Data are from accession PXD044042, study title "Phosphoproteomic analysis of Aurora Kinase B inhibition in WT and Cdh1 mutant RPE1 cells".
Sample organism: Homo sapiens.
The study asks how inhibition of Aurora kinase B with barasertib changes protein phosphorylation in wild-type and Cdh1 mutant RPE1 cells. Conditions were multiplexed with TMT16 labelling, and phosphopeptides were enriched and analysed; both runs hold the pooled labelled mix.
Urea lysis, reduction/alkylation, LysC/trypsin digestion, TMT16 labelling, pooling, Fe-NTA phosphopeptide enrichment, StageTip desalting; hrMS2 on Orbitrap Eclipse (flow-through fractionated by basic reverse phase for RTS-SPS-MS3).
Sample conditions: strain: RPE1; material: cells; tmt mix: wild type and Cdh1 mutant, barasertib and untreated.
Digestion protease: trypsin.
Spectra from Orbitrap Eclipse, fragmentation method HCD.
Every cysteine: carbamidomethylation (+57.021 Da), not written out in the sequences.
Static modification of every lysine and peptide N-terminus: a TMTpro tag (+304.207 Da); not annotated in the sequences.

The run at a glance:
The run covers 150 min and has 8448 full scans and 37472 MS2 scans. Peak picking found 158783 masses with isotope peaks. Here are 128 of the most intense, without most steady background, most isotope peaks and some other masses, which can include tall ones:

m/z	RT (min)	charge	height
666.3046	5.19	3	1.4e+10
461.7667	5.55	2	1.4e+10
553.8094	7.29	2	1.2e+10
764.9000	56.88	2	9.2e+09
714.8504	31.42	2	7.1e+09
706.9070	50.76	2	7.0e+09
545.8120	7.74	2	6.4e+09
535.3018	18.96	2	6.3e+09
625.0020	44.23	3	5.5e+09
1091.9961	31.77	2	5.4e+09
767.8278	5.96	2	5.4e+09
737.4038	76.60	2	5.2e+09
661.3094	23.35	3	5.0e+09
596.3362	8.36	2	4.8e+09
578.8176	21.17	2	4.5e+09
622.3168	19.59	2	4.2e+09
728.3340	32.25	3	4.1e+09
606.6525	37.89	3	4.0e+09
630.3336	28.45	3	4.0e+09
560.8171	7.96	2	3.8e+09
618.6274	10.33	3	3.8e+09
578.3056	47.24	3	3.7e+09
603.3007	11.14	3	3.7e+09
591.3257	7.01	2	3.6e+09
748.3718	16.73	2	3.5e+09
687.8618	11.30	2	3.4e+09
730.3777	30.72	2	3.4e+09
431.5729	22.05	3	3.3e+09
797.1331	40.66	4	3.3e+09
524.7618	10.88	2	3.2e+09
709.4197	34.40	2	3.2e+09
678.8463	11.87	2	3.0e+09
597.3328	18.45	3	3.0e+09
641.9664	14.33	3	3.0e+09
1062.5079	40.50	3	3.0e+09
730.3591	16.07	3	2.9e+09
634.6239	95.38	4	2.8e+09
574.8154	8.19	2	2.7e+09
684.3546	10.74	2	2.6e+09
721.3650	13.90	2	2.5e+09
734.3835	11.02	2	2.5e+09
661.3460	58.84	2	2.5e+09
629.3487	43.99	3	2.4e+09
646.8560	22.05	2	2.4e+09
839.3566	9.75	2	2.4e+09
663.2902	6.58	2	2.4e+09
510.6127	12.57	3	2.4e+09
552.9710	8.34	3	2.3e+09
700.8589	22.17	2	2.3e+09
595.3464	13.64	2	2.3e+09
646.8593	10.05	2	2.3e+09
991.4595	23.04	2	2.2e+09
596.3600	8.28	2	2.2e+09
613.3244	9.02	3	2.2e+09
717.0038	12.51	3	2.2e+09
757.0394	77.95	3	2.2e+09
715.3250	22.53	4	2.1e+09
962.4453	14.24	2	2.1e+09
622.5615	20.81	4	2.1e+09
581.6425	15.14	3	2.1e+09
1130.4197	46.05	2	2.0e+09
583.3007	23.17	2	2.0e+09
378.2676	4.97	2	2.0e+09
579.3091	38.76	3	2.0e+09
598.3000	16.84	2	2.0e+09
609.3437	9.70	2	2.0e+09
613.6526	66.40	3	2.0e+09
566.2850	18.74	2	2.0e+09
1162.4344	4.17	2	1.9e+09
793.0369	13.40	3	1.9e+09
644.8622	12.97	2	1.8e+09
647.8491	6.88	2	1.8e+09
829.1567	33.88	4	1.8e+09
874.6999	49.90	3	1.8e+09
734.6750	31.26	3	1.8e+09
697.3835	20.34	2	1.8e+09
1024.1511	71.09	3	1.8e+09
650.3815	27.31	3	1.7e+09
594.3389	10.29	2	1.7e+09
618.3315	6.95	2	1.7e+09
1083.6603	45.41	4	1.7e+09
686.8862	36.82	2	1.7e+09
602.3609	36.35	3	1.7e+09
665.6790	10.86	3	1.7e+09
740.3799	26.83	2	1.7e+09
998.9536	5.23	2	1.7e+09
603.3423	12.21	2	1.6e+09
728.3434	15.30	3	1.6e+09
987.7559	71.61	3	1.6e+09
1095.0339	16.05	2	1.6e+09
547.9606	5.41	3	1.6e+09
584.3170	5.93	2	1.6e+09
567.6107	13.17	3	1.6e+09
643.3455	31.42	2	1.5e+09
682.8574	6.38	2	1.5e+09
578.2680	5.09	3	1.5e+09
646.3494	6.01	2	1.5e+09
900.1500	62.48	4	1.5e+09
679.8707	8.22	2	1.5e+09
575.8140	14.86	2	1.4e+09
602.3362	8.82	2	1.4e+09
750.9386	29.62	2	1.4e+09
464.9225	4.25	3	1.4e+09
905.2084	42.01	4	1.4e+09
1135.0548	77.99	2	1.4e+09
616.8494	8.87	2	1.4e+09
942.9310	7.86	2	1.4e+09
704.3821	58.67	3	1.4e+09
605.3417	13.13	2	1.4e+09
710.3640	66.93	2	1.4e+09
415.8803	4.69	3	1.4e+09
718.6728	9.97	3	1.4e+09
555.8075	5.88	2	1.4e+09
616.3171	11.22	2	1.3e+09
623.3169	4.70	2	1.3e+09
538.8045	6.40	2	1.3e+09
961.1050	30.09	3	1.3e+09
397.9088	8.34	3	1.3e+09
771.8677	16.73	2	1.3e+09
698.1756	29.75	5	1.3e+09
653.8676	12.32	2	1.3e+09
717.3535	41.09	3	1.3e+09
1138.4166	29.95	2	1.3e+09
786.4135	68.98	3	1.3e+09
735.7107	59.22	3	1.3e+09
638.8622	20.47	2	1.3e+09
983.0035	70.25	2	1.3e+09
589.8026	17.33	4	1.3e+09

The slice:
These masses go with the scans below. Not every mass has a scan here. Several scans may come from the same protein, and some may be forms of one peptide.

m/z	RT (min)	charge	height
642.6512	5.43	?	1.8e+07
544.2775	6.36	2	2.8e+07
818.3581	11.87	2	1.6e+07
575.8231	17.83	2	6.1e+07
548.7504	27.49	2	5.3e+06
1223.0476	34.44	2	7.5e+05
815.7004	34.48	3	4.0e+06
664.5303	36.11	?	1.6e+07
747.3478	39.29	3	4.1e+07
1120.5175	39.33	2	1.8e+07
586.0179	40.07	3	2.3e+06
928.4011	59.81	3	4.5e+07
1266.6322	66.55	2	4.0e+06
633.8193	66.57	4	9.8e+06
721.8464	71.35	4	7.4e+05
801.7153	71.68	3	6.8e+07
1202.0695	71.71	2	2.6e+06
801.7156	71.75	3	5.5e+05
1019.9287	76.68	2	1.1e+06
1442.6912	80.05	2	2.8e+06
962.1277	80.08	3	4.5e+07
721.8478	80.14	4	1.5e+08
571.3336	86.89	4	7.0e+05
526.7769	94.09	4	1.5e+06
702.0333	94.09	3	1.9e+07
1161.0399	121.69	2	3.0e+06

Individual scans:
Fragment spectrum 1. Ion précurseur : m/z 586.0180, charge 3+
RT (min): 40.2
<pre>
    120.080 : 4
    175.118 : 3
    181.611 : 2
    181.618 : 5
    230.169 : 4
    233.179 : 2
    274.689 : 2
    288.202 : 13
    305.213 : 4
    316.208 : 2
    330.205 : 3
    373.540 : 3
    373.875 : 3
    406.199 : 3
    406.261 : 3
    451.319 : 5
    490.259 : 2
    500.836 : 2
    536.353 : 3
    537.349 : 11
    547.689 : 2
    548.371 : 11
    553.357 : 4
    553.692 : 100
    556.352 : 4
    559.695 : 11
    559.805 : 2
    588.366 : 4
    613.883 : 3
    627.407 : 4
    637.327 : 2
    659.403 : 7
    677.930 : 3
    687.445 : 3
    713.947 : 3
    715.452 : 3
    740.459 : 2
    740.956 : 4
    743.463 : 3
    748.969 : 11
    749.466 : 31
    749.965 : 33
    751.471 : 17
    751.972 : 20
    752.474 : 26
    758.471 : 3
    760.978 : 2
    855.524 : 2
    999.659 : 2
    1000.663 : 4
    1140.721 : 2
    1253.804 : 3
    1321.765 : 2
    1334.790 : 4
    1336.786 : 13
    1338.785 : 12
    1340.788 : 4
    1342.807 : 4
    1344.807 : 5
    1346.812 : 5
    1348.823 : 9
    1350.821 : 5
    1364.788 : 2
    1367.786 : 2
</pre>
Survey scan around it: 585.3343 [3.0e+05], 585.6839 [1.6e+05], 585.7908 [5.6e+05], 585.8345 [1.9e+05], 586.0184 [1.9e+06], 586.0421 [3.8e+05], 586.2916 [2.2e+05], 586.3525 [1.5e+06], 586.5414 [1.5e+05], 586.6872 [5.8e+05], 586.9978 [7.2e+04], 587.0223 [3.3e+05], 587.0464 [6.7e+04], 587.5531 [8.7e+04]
Rank 1: TIS(+79.97)APVVRPK
Confidence: 0.90
Assigned peaks: y1 +K at 451.32, y2 +P at 548.37, y2^2+ at 274.69, y6 at 999.66, b1 +T at 406.26, y3-NH3 at 687.45, b3-H3PO4 at 588.37, b4-H3PO4 at 659.40, b6-H3PO4 at 855.52, parent-H3PO4^3+ at 553.36, cleaved tag at 305.21

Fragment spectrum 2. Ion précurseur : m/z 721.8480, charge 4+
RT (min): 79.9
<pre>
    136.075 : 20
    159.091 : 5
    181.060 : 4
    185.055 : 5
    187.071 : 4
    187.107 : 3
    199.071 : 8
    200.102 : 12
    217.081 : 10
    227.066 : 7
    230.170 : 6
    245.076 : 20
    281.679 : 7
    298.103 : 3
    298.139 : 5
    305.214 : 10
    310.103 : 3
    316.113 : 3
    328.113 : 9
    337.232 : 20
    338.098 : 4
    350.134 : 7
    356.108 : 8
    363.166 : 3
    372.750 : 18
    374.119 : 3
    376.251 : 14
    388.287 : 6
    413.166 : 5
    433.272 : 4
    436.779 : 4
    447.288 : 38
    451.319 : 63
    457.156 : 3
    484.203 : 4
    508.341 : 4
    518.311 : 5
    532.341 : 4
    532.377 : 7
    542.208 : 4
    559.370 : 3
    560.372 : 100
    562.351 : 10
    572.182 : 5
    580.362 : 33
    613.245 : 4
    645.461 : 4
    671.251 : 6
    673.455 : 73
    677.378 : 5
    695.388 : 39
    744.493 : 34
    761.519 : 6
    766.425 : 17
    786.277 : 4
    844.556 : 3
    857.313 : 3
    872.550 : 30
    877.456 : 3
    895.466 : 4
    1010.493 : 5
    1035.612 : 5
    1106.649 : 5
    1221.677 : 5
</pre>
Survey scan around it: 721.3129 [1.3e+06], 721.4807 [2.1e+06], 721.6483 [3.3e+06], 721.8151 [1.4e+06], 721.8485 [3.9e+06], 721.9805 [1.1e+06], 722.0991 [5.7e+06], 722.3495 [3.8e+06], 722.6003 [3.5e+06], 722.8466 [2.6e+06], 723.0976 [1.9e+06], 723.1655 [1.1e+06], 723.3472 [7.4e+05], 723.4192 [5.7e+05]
Rank 1: AALLAQYADVT(+79.97)DEEDEADEK
Confidence: 0.99
Assigned peaks: y1 +K at 451.32, y2 +E at 580.36, y3 +D at 695.39, y4 +A at 766.43, y5 +E at 895.47, y6 +D at 1010.49, b1 +A at 376.25, b2 +A at 447.29, b3 +L at 560.37, b4 +L at 673.46, b5 +A at 744.49, b6 +Q at 872.55, b7 +Y at 1035.61, b8 +A at 1106.65, b9 +D at 1221.68, y2-H2O at 562.35, y2-H2O^2+ at 281.68, y3-H2O at 677.38, y5-H2O at 877.46, a3 at 532.38, a4 at 645.46, a6 at 844.56, int. AD at 187.07, int. AQ at 200.10, int. DE-CO at 217.08, int. DE-H2O at 227.07, int. DE at 245.08, int. DEA-H2O at 298.10, int. DEA at 316.11, int. YAD at 350.13, int. DEE-H2O at 356.11, int. AQY at 363.17, int. DEE at 374.12, immonium Y at 136.08, cleaved tag at 305.21

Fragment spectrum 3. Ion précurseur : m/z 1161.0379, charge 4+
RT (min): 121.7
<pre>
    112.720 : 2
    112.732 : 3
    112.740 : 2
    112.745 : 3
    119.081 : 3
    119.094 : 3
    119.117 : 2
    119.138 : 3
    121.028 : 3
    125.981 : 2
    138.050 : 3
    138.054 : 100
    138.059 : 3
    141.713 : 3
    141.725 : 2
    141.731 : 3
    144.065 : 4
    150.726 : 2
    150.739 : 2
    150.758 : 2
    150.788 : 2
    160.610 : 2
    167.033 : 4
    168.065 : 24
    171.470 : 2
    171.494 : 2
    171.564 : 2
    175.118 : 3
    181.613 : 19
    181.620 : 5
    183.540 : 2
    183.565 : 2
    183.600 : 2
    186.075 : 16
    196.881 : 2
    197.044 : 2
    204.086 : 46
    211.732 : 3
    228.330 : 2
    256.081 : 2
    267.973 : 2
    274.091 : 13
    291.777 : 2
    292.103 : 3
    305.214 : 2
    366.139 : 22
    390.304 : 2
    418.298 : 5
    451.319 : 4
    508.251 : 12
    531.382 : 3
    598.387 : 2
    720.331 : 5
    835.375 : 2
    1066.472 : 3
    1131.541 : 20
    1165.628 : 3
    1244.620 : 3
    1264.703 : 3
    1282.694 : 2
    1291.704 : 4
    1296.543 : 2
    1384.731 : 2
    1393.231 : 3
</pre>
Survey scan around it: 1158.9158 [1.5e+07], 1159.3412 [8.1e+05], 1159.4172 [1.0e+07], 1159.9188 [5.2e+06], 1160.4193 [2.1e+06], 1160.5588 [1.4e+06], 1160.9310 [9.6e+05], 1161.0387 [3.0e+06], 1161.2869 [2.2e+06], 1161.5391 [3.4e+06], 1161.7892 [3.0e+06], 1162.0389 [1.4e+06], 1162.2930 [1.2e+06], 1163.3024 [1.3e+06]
Rank 1: no reliable match

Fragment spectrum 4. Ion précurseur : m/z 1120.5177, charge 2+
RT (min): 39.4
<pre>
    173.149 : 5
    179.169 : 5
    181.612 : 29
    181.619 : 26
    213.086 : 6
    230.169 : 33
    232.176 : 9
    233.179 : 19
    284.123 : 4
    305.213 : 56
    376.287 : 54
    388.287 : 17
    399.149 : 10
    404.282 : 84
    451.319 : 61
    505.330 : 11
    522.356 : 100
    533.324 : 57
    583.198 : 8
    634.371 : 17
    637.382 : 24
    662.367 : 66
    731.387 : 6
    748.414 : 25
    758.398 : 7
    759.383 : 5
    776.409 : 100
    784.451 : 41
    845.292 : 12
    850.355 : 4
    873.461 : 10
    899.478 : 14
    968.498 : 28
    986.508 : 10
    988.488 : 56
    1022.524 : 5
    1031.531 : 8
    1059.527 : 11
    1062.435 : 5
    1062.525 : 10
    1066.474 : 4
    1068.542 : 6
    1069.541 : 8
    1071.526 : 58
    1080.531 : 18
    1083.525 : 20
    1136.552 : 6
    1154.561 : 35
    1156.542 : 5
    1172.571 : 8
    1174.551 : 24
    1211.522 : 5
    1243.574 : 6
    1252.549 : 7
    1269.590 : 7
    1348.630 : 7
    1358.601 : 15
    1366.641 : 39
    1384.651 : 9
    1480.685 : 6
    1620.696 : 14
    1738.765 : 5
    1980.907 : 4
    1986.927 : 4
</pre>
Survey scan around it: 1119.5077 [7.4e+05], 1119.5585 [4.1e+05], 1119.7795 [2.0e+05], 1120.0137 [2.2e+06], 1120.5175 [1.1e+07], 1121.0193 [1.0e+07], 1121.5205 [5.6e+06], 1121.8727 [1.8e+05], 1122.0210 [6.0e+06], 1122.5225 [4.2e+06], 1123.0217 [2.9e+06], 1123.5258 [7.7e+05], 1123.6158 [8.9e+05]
Rank 1: VEENPDADS(+79.97)DFDAK
Confidence: 0.99
Assigned peaks: y1 +K at 451.32, y2 +A at 522.36, y3 +D at 637.38, y4 +F at 784.45, y5 +D at 899.48, y6 +S(+79.97) at 1066.47, y8 +AD at 1252.55, b1 +V at 404.28, b2 +E at 533.32, b3 +E at 662.37, b4 +N at 776.41, b5 +P at 873.46, b6 +D at 988.49, b7 +A at 1059.53, b8 +D at 1174.55, y6-H3PO4 at 968.50, y7-H3PO4 at 1083.53, y8-H3PO4 at 1154.56, y9-H3PO4 at 1269.59, y10-H3PO4 at 1366.64, y11-H3PO4 at 1480.69, y13-H3PO4 at 1738.77, b4-H2O at 758.40, b4-NH3 at 759.38, b8-H2O at 1156.54, b9-H3PO4 at 1243.57, b10-H3PO4 at 1358.60, b12-H3PO4 at 1620.70, a1 at 376.29, a2 at 505.33, a3 at 634.37, a4 at 748.41, a7 at 1031.53, parent-H3PO4^2+ at 1071.53, int. PD at 213.09, int. PDA at 284.12, int. PDAD at 399.15, cleaved tag at 305.21

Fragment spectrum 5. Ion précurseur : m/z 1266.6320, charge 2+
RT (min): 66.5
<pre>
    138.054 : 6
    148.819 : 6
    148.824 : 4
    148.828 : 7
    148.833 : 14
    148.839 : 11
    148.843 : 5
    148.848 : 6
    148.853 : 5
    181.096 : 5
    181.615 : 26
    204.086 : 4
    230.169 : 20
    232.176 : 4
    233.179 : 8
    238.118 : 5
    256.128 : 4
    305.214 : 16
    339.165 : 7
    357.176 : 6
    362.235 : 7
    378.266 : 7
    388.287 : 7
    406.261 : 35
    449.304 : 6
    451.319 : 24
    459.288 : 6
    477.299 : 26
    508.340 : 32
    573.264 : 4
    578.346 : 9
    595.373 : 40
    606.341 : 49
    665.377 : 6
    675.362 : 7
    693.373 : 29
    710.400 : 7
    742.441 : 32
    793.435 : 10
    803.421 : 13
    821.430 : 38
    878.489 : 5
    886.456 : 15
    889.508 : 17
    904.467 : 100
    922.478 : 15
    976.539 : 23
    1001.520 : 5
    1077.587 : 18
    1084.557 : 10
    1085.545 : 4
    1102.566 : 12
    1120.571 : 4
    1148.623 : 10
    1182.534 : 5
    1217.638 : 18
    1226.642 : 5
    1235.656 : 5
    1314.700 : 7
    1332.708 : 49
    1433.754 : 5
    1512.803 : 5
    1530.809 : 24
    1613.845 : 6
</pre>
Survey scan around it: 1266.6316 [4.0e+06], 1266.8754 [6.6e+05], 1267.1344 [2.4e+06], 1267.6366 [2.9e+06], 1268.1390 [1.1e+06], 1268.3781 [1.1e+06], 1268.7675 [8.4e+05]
Rank 1: TAESQT(+79.97)PTPSATSFFSGK
Confidence: 0.85
Competing matches: TAESQTPT(+79.97)PSATSFFSGK (0.15)
Assigned peaks for the leading candidate: y1 +K at 451.32, y2 +G at 508.34, y3 +S at 595.37, y4 +F at 742.44, y5 +F at 889.51, y6 +S at 976.54, y7 +T at 1077.59, y8 +A at 1148.62, y9 +S at 1235.66, y10 +P at 1332.71, y11 +T at 1433.75, y12 +P at 1530.81, b1 +T at 406.26, b2 +A at 477.30, b3 +E at 606.34, b4 +S at 693.37, b5 +Q at 821.43, y10-H2O at 1314.70, y12-H2O at 1512.80, y13-H3PO4 at 1613.85, b2-H2O at 459.29, b4-H2O at 675.36, b5-H2O at 803.42, b6-H3PO4 at 904.47, b7-H3PO4 at 1001.52, b8-H3PO4 at 1102.57, b8-H2O at 1182.53, a1 at 378.27, a2 at 449.30, a3 at 578.35, a4 at 665.38, a5 at 793.44, parent-H3PO4^2+ at 1217.64, int. PSA-H2O at 238.12, int. PSA at 256.13, int. TPSA at 357.18, cleaved tag at 305.21

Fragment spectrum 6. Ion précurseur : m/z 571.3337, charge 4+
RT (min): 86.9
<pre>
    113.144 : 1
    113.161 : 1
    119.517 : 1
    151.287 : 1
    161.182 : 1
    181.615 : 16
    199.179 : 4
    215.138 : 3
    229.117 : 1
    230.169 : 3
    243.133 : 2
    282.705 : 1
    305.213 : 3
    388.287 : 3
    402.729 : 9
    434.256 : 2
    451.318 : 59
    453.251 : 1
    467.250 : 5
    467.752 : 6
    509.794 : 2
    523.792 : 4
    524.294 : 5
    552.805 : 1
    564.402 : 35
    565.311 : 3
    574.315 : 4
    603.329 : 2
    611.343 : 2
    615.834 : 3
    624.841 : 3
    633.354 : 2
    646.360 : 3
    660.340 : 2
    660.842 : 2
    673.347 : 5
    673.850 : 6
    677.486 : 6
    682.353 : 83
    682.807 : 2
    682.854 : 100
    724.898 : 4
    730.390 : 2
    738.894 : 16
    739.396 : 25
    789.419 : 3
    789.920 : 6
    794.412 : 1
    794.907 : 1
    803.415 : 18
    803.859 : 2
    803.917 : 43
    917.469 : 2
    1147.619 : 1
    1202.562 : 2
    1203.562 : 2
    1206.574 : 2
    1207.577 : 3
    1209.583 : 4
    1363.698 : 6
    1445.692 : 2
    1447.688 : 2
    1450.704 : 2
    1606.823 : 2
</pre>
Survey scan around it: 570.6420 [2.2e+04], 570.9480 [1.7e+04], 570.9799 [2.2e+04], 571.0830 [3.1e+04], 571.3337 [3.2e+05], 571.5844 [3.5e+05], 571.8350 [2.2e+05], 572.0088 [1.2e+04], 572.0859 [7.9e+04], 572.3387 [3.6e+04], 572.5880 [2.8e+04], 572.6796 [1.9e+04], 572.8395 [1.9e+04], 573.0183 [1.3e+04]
Rank 1: ERVDELTTDLEILK
Confidence: 0.99
Assigned peaks: y1 +K at 451.32, y2 +L at 564.40, y2^2+ at 282.71, y3 +I at 677.49, b1 +E at 434.26, b4^2+ +RVD at 402.73, b5^2+ +E at 467.25, b6^2+ +L at 523.79, b7 +T at 1147.62, b7^2+ at 574.32, b8^2+ +T at 624.84, b9 +D at 1363.70, b9^2+ at 682.35, b10^2+ +L at 738.89, b11^2+ +E at 803.42, b7-H2O^2+ at 565.31, b8-H2O^2+ at 615.83, b9-H2O^2+ at 673.35, b11-H2O^2+ at 794.41, b11-NH3^2+ at 794.91, int. LT at 215.14, int. DL at 229.12, int. EL at 243.13, cleaved tag at 305.21, b5^2+ isotope at 467.75, b6^2+ isotope at 524.29, b9-H2O^2+ isotope at 673.85, b9^2+ isotope at 682.85, b10^2+ isotope at 739.40

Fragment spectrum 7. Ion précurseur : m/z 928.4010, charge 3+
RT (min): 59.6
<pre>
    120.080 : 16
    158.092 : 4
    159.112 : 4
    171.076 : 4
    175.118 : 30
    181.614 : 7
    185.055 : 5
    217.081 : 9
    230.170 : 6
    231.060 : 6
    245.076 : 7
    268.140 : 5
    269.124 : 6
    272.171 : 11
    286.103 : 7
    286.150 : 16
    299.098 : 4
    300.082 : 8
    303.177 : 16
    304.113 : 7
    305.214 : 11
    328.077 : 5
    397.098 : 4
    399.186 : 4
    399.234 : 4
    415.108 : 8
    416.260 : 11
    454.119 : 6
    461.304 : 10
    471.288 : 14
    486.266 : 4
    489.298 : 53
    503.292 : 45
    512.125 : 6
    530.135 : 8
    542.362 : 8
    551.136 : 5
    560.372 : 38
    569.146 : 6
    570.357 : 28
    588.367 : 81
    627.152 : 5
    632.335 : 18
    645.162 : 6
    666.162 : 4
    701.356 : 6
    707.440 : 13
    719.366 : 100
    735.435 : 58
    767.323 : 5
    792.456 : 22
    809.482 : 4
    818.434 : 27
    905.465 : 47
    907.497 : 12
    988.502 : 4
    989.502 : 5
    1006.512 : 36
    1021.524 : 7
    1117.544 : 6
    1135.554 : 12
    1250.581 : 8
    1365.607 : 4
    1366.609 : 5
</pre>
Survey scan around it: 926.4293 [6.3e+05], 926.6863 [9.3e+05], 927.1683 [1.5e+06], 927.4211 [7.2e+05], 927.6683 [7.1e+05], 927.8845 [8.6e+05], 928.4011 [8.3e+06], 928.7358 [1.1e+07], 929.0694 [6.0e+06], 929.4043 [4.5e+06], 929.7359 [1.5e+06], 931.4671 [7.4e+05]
Rank 1: PSVFGNDS(+79.97)DDDDETSVSESLQR
Confidence: 0.99
Assigned peaks: y1 +R at 175.12, y2 +Q at 303.18, y3 +L at 416.26, y4 +S at 503.29, y5 +E at 632.34, y6 +S at 719.37, y7 +V at 818.43, y8 +S at 905.47, y9 +T at 1006.51, y10 +E at 1135.55, y11 +D at 1250.58, y12 +D at 1365.61, b2 +PS at 489.30, b3 +V at 588.37, b4 +F at 735.44, b5 +G at 792.46, b7 +ND at 1021.52, y1-NH3 at 158.09, y2-NH3 at 286.15, y3-NH3 at 399.23, y4-NH3 at 486.27, y6-H2O at 701.36, y9-H2O at 988.50, y10-H2O at 1117.54, b2-H2O at 471.29, b3-H2O at 570.36, a2 at 461.30, a3 at 560.37, a4 at 707.44, int. SE at 217.08, int. DD at 231.06, int. DE at 245.08, int. SES-H2O at 286.10, int. SES at 304.11, immonium F at 120.08, cleaved tag at 305.21, y9-H2O isotope at 989.50, y12 isotope at 1366.61

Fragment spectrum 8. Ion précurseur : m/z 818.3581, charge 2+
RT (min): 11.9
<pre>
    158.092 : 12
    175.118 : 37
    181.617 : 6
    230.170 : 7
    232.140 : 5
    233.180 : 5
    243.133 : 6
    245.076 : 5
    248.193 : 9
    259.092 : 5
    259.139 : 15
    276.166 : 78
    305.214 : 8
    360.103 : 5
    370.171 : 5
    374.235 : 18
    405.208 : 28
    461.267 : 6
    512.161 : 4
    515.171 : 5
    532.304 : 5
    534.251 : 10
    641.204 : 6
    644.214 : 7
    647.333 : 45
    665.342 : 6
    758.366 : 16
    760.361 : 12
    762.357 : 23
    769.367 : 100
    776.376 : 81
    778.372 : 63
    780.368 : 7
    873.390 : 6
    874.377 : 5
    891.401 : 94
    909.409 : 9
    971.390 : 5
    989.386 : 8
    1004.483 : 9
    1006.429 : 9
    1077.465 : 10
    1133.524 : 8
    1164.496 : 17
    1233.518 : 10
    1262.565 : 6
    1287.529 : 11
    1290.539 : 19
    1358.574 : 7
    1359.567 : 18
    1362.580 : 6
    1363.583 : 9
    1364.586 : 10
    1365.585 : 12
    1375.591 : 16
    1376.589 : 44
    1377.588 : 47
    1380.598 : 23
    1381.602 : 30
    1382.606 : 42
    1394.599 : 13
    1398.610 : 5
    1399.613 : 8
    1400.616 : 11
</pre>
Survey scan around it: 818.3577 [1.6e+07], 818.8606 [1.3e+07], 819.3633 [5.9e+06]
Rank 1: S(+79.97)SADDEIEETR
Confidence: 0.98
Assigned peaks: y1 +R at 175.12, y2 +T at 276.17, y3 +E at 405.21, y4 +E at 534.25, y5 +I at 647.33, y6 +E at 776.38, y7 +D at 891.40, y8 +D at 1006.43, y9 +A at 1077.47, y10 +S at 1164.50, y1-NH3 at 158.09, y2-NH3 at 259.14, y6-H2O at 758.37, y7-H2O at 873.39, y7-NH3 at 874.38, b2-H3PO4 at 461.27, b3-H3PO4 at 532.30, b5-H3PO4 at 762.36, b7-H3PO4 at 1004.48, b8-H3PO4 at 1133.52, b9-H3PO4 at 1262.57, parent-H3PO4^2+ at 769.37, int. EI at 243.13, int. DE at 245.08, int. EE at 259.09, int. DDE at 360.10, cleaved tag at 305.21

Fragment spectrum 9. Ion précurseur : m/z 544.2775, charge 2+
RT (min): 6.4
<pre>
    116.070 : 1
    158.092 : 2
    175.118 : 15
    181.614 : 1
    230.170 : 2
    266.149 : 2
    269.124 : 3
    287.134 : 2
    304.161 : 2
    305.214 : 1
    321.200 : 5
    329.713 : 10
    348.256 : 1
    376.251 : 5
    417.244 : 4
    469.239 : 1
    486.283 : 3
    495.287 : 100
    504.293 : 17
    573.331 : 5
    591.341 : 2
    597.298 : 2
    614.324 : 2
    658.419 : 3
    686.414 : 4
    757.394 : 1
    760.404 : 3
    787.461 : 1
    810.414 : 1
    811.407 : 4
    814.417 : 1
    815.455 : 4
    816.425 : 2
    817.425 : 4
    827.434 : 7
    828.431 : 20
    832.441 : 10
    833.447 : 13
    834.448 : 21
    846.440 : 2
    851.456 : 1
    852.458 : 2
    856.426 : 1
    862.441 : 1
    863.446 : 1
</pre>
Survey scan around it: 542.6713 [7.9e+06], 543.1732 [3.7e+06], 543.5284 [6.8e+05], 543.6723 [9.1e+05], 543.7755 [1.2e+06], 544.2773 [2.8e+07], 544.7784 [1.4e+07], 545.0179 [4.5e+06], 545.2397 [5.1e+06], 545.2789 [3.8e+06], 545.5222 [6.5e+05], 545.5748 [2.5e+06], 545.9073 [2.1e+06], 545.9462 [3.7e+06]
Rank 1: none found

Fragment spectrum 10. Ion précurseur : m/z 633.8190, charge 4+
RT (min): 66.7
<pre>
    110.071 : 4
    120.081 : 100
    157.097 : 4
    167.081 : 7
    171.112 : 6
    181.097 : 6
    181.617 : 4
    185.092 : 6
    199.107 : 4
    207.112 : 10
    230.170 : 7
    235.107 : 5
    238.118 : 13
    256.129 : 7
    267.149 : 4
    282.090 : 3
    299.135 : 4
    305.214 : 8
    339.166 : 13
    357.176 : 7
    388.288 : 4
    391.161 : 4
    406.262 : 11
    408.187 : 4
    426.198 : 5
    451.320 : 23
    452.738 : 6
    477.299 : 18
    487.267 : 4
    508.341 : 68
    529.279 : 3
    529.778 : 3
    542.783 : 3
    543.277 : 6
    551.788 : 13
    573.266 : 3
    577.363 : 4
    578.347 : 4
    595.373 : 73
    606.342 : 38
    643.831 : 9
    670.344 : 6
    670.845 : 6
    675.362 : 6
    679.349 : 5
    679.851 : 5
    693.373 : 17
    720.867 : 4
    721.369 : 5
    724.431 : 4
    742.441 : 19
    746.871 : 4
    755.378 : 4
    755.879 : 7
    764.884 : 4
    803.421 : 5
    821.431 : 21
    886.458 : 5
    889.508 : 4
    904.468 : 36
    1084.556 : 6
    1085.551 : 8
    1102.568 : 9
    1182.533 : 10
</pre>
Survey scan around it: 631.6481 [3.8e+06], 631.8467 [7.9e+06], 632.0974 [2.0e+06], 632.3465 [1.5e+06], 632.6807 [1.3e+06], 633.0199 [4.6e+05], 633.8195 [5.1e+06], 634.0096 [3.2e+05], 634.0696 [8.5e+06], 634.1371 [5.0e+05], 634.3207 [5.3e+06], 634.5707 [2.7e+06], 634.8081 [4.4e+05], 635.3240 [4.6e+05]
Same neutral mass as scan 5, at another charge and at about the same time. The peaks in common include that scan's b3, b4, b5, y1, y2, y3, y4 and y5.
Rank 1: TAESQT(+79.97)PTPSATSFFSGK
Confidence: 0.98
Assigned peaks: y1 +K at 451.32, y2 +G at 508.34, y3 +S at 595.37, y4 +F at 742.44, y5 +F at 889.51, b1 +T at 406.26, b2 +A at 477.30, b3 +E at 606.34, b4 +S at 693.37, b5 +Q at 821.43, y3-H2O at 577.36, y4-H2O at 724.43, b4-H2O at 675.36, b5-H2O at 803.42, b6-H3PO4 at 904.47, b8-H3PO4 at 1102.57, b8-H2O at 1182.53, a3 at 578.35, int. PS-CO at 157.10, int. PS-H2O at 167.08, int. PT-CO at 171.11, int. PT-H2O at 181.10, int. PS at 185.09, int. PT at 199.11, int. SF-CO at 207.11, int. SF at 235.11, int. PSA-H2O at 238.12, int. PSA at 256.13, int. TPSA at 357.18, immonium F at 120.08, cleaved tag at 305.21

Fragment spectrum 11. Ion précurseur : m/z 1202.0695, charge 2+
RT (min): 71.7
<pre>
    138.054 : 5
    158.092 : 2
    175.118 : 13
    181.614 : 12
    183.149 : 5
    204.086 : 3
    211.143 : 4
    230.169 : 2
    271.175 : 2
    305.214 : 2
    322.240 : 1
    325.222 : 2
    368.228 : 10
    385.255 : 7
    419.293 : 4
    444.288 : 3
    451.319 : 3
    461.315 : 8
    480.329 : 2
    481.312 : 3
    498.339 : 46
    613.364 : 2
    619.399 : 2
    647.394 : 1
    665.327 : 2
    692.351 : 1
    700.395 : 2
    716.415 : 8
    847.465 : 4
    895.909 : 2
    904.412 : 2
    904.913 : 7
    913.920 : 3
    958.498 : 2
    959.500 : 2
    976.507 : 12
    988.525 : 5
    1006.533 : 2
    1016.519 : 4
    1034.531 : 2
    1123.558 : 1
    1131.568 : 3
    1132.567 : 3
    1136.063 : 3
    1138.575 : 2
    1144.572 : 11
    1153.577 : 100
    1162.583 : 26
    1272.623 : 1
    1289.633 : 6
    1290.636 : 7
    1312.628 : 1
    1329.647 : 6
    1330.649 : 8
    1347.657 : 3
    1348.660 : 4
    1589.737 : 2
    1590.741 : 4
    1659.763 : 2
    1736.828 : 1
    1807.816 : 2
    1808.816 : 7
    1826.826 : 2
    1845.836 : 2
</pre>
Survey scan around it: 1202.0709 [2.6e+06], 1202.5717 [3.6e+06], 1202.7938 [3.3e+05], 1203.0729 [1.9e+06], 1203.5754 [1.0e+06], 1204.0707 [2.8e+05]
Rank 1: RWS(+79.97)GNEPTDEFSDLPLR
Confidence: 0.99
Assigned peaks: y1 +R at 175.12, y3 +PL at 385.26, y4 +L at 498.34, y5 +D at 613.36, y6 +S at 700.40, y7 +F at 847.47, y8 +E at 976.51, y11 +PTD at 1289.63, y14 +GNE at 1589.74, b1 +R at 461.32, b2 +W at 647.39, y1-NH3 at 158.09, y2-NH3 at 271.18, y3-NH3 at 368.23, y4-H2O at 480.33, y4-NH3 at 481.31, y8-H2O at 958.50, b3-H3PO4 at 716.42, b6-H3PO4 at 1016.52, b9-H3PO4 at 1329.65, b9-H3PO4^2+ at 665.33, b13-H3PO4 at 1807.82, b13-H3PO4^2+ at 904.41, a2 at 619.40, cleaved tag at 305.21, y8-H2O isotope at 959.50, y11 isotope at 1290.64, b9-H3PO4 isotope at 1330.65

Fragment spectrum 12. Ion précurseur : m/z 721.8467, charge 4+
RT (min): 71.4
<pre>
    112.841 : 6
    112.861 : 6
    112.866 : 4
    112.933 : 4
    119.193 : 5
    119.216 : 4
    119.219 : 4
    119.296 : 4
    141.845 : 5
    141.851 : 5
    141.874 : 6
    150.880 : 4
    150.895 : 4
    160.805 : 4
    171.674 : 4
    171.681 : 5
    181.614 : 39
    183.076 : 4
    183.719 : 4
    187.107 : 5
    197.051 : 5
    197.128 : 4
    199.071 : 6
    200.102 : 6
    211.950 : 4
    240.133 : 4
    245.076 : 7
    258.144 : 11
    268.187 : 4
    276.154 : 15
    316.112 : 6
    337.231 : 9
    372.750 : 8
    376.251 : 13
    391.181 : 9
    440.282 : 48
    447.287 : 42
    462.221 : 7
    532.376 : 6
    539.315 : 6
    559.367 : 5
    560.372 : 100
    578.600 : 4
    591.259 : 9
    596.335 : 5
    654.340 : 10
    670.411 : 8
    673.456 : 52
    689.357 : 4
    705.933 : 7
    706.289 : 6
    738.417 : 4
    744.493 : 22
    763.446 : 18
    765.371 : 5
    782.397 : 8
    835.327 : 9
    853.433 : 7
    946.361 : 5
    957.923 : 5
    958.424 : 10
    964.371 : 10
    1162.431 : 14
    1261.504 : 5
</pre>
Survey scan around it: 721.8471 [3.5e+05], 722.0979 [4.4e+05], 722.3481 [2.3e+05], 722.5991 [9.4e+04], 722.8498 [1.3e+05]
The same precursor as scan 2, but 8 min earlier. A modification may sit on another residue here, which would move the fragments between the two sites. Recurring here: scan 2's b1, b2, b3, b4 and b5.
Rank 1: AALLAQY(+79.97)ADVTDEEDEADEK
Confidence: 0.65
Competing matches: AALLAQYADVT(+79.97)DEEDEADEK (0.25)
Assigned peaks for the leading candidate: b1 +A at 376.25, b2 +A at 447.29, b3 +L at 560.37, b4 +L at 673.46, b5 +A at 744.49, a3 at 532.38, int. DEA at 316.11

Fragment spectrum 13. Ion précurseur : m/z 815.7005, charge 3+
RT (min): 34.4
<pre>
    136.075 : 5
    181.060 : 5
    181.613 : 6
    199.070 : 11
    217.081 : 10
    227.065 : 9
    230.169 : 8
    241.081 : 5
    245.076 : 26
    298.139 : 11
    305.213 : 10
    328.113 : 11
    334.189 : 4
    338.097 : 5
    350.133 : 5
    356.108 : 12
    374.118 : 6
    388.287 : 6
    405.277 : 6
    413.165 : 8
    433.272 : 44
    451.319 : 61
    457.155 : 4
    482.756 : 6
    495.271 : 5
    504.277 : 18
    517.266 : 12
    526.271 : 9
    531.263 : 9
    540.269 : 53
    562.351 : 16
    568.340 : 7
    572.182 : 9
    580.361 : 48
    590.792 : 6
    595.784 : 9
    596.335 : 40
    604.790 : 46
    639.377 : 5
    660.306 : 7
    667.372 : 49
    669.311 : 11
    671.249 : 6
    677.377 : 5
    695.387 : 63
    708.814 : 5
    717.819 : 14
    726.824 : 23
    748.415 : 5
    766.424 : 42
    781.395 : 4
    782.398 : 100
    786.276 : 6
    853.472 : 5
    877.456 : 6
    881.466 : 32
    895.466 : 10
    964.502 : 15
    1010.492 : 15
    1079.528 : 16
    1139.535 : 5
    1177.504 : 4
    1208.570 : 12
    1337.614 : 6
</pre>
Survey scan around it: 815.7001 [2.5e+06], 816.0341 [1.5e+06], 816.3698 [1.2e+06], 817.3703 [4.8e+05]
Against scan 2, this peptide measures about 439.28 Da lighter. Recurring here: scan 2's y1, y2, y3, y4, y5 and y6. Shifted by that mass: that scan's b6 to 433.27 (b1 here), b7 to 596.34 (b2 here), b8 to 667.37 (b3 here), b9 to 782.40 (b4 here).
Rank 1: QYADVT(+79.97)DEEDEADEK
Confidence: 0.99
Assigned peaks: y1 +K at 451.32, y2 +E at 580.36, y3 +D at 695.39, y4 +A at 766.42, y5 +E at 895.47, y6 +D at 1010.49, y7 +E at 1139.54, b1 +Q at 433.27, b2 +Y at 596.34, b3 +A at 667.37, b4 +D at 782.40, b5 +V at 881.47, b7 +T(+79.97)D at 1177.50, y2-H2O at 562.35, y3-H2O at 677.38, y4-H2O at 748.42, y5-H2O at 877.46, b6-H3PO4 at 964.50, b7-H3PO4 at 1079.53, b8-H3PO4 at 1208.57, b9-H3PO4 at 1337.61, a1 at 405.28, a2 at 568.34, a3 at 639.38, a5 at 853.47, int. DE-CO at 217.08, int. DE-H2O at 227.07, int. DE at 245.08, int. YAD at 350.13, int. DEE-H2O at 356.11, int. DEE at 374.12, immonium Y at 136.08, cleaved tag at 305.21

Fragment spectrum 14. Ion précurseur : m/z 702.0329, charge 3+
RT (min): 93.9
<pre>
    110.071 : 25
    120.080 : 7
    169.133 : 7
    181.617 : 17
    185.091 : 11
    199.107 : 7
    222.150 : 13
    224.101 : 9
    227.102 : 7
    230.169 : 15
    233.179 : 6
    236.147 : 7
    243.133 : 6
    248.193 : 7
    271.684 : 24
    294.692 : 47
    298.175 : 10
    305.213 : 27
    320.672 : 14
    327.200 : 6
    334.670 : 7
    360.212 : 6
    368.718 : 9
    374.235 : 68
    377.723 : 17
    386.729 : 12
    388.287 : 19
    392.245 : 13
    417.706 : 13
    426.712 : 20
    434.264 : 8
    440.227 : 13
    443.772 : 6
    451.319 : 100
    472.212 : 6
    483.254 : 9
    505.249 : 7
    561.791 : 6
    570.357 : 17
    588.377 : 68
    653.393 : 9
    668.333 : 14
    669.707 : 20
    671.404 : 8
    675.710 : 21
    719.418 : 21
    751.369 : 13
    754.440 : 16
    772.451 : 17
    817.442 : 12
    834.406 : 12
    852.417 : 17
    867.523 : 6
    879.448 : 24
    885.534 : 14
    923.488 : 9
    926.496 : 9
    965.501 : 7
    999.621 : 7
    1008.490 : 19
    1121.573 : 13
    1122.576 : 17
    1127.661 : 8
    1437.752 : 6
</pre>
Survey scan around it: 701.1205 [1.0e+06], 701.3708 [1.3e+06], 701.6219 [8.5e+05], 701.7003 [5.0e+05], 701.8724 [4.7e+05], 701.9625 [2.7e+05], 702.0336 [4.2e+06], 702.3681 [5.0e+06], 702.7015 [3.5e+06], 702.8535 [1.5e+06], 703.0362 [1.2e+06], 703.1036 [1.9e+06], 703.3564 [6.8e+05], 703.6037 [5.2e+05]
Rank 1: S(+79.97)PVTTLLECMHK
Confidence: 0.99
Assigned peaks: y1 +K at 451.32, y2 +H at 588.38, y2^2+ at 294.69, y3 +M at 719.42, y3^2+ at 360.21, y4 +C at 879.45, y4^2+ at 440.23, y5 +E at 1008.49, y6 +L at 1121.57, b1 +S(+79.97) at 472.21, b3 +PV at 668.33, b3-H3PO4 at 570.36, b4-H3PO4 at 671.40, b4-H2O at 751.37, b5-H3PO4 at 772.45, b5-H2O at 852.42, b6-H3PO4 at 885.53, b6-H2O at 965.50, b8-H3PO4 at 1127.66, int. LE at 243.13, int. PVT at 298.18, immonium H at 110.07, cleaved tag at 305.21, y6 isotope at 1122.58

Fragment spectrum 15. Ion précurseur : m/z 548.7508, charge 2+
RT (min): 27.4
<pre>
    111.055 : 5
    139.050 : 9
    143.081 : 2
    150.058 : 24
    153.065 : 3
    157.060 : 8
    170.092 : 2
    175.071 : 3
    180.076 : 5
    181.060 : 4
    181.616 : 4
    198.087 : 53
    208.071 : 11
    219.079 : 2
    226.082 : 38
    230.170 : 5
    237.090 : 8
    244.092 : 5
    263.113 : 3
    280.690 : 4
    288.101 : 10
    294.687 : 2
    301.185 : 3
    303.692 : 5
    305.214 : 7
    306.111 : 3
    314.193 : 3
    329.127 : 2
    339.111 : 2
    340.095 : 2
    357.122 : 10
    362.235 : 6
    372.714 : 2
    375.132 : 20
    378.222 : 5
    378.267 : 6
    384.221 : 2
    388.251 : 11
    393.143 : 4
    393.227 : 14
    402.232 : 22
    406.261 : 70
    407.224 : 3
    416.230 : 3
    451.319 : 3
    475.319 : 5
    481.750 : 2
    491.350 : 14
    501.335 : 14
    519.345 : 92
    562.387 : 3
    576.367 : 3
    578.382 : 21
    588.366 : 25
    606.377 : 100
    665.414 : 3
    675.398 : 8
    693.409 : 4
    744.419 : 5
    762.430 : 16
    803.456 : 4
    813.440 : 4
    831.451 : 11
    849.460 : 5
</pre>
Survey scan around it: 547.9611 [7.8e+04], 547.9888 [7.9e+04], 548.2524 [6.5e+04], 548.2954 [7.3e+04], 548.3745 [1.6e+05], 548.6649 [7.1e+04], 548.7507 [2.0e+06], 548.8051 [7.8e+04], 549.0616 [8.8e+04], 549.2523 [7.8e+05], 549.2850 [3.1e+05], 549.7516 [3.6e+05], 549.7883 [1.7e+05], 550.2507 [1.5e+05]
Rank 1: TLSSS(+79.97)SM
Confidence: 0.90
Competing matches: TLSSSS(+79.97)M (0.05)
Assigned peaks for the leading candidate: y1 +M at 150.06, y2 +S at 237.09, b1 +T at 406.26, b2 +L at 519.35, b3 +S at 606.38, b4 +S at 693.41, y2-H2O at 219.08, y3-H3PO4 at 306.11, y4-H3PO4 at 393.14, b2-H2O at 501.34, b3-H2O at 588.37, b4-H2O at 675.40, b5-H3PO4 at 762.43, b6-H3PO4 at 849.46, a1 at 378.27, a2 at 491.35, a3 at 578.38, a4 at 665.41, int. SS-H2O at 157.06, int. SS at 175.07, cleaved tag at 305.21

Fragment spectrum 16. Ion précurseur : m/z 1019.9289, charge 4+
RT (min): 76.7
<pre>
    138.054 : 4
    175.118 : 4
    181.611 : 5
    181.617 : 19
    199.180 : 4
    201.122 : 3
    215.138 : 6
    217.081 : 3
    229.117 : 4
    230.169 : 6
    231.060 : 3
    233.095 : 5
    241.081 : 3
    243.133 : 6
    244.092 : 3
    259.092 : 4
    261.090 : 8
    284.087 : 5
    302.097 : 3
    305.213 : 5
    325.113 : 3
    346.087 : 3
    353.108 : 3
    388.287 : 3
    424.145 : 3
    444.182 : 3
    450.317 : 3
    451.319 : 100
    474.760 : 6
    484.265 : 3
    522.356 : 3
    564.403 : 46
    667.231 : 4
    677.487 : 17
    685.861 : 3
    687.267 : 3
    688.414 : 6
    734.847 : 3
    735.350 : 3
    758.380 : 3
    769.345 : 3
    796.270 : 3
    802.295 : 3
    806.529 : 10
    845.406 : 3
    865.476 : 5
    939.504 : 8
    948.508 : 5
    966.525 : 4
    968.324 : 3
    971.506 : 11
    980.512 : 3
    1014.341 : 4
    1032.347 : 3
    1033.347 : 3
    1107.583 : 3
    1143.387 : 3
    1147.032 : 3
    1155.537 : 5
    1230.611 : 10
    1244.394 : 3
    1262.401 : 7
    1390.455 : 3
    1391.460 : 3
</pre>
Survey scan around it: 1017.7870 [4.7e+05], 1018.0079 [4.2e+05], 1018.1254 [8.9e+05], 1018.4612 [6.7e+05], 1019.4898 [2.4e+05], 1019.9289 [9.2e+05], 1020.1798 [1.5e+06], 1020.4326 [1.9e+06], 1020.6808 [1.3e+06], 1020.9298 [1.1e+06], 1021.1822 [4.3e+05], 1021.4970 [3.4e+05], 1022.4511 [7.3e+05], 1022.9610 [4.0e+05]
Rank 1: no confident match

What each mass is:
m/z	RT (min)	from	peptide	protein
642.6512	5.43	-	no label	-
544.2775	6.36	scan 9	no label	-
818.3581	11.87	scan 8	S(+79.97)SADDEIEETR	NSRP1
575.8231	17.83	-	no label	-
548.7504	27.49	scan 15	TLSSS(+79.97)SM (site uncertain)	KLC2 (or a close relative)
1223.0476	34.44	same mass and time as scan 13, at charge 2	QYADVT(+79.97)DEEDEADEK	CCDC43
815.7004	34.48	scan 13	QYADVT(+79.97)DEEDEADEK	CCDC43
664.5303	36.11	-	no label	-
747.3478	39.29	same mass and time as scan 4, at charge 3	VEENPDADS(+79.97)DFDAK	NSRP1
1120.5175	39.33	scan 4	VEENPDADS(+79.97)DFDAK	NSRP1
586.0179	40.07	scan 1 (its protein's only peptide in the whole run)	TIS(+79.97)APVVRPK	MDM4 (rests on one peptide)
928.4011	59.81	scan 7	PSVFGNDS(+79.97)DDDDETSVSESLQR	NSRP1
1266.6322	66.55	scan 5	TAESQT(+79.97)PTPSATSFFSGK (site uncertain)	ADAR
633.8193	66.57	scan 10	TAESQT(+79.97)PTPSATSFFSGK	ADAR
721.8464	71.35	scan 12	AALLAQY(+79.97)ADVTDEEDEADEK (site uncertain)	CCDC43
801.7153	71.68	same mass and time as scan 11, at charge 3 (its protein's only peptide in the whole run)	RWS(+79.97)GNEPTDEFSDLPLR	LRCH3 (rests on one peptide)
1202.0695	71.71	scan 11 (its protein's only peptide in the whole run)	RWS(+79.97)GNEPTDEFSDLPLR	LRCH3 (rests on one peptide)
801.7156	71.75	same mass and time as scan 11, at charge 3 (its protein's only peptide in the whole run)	RWS(+79.97)GNEPTDEFSDLPLR	LRCH3 (rests on one peptide)
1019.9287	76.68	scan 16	no label	-
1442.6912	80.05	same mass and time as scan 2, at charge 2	AALLAQYADVT(+79.97)DEEDEADEK	CCDC43
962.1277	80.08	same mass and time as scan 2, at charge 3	AALLAQYADVT(+79.97)DEEDEADEK	CCDC43
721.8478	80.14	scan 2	AALLAQYADVT(+79.97)DEEDEADEK	CCDC43
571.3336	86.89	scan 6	ERVDELTTDLEILK	DCTN1
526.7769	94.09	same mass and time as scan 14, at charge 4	S(+79.97)PVTTLLECMHK	ADAR
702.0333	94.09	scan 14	S(+79.97)PVTTLLECMHK	ADAR
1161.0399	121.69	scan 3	no label	-

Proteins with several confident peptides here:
- Scans 2, 12 and 13: 2 peptides of Coiled-coil domain-containing protein 43 (CCDC43, Q96MW1). These scans cover residues 129-148 of its 224 residues.
- Scans 4, 7 and 8: 3 peptides of Nuclear speckle splicing regulatory protein 1 (NSRP1, Q9H0G5). These scans cover residues 26-47 and 240-264 of its 558 residues.
- Scans 5, 10 and 14: 2 peptides of Double-stranded RNA-specific adenosine deaminase (ADAR, P55265). These scans cover residues 596-625 of its 1226 residues.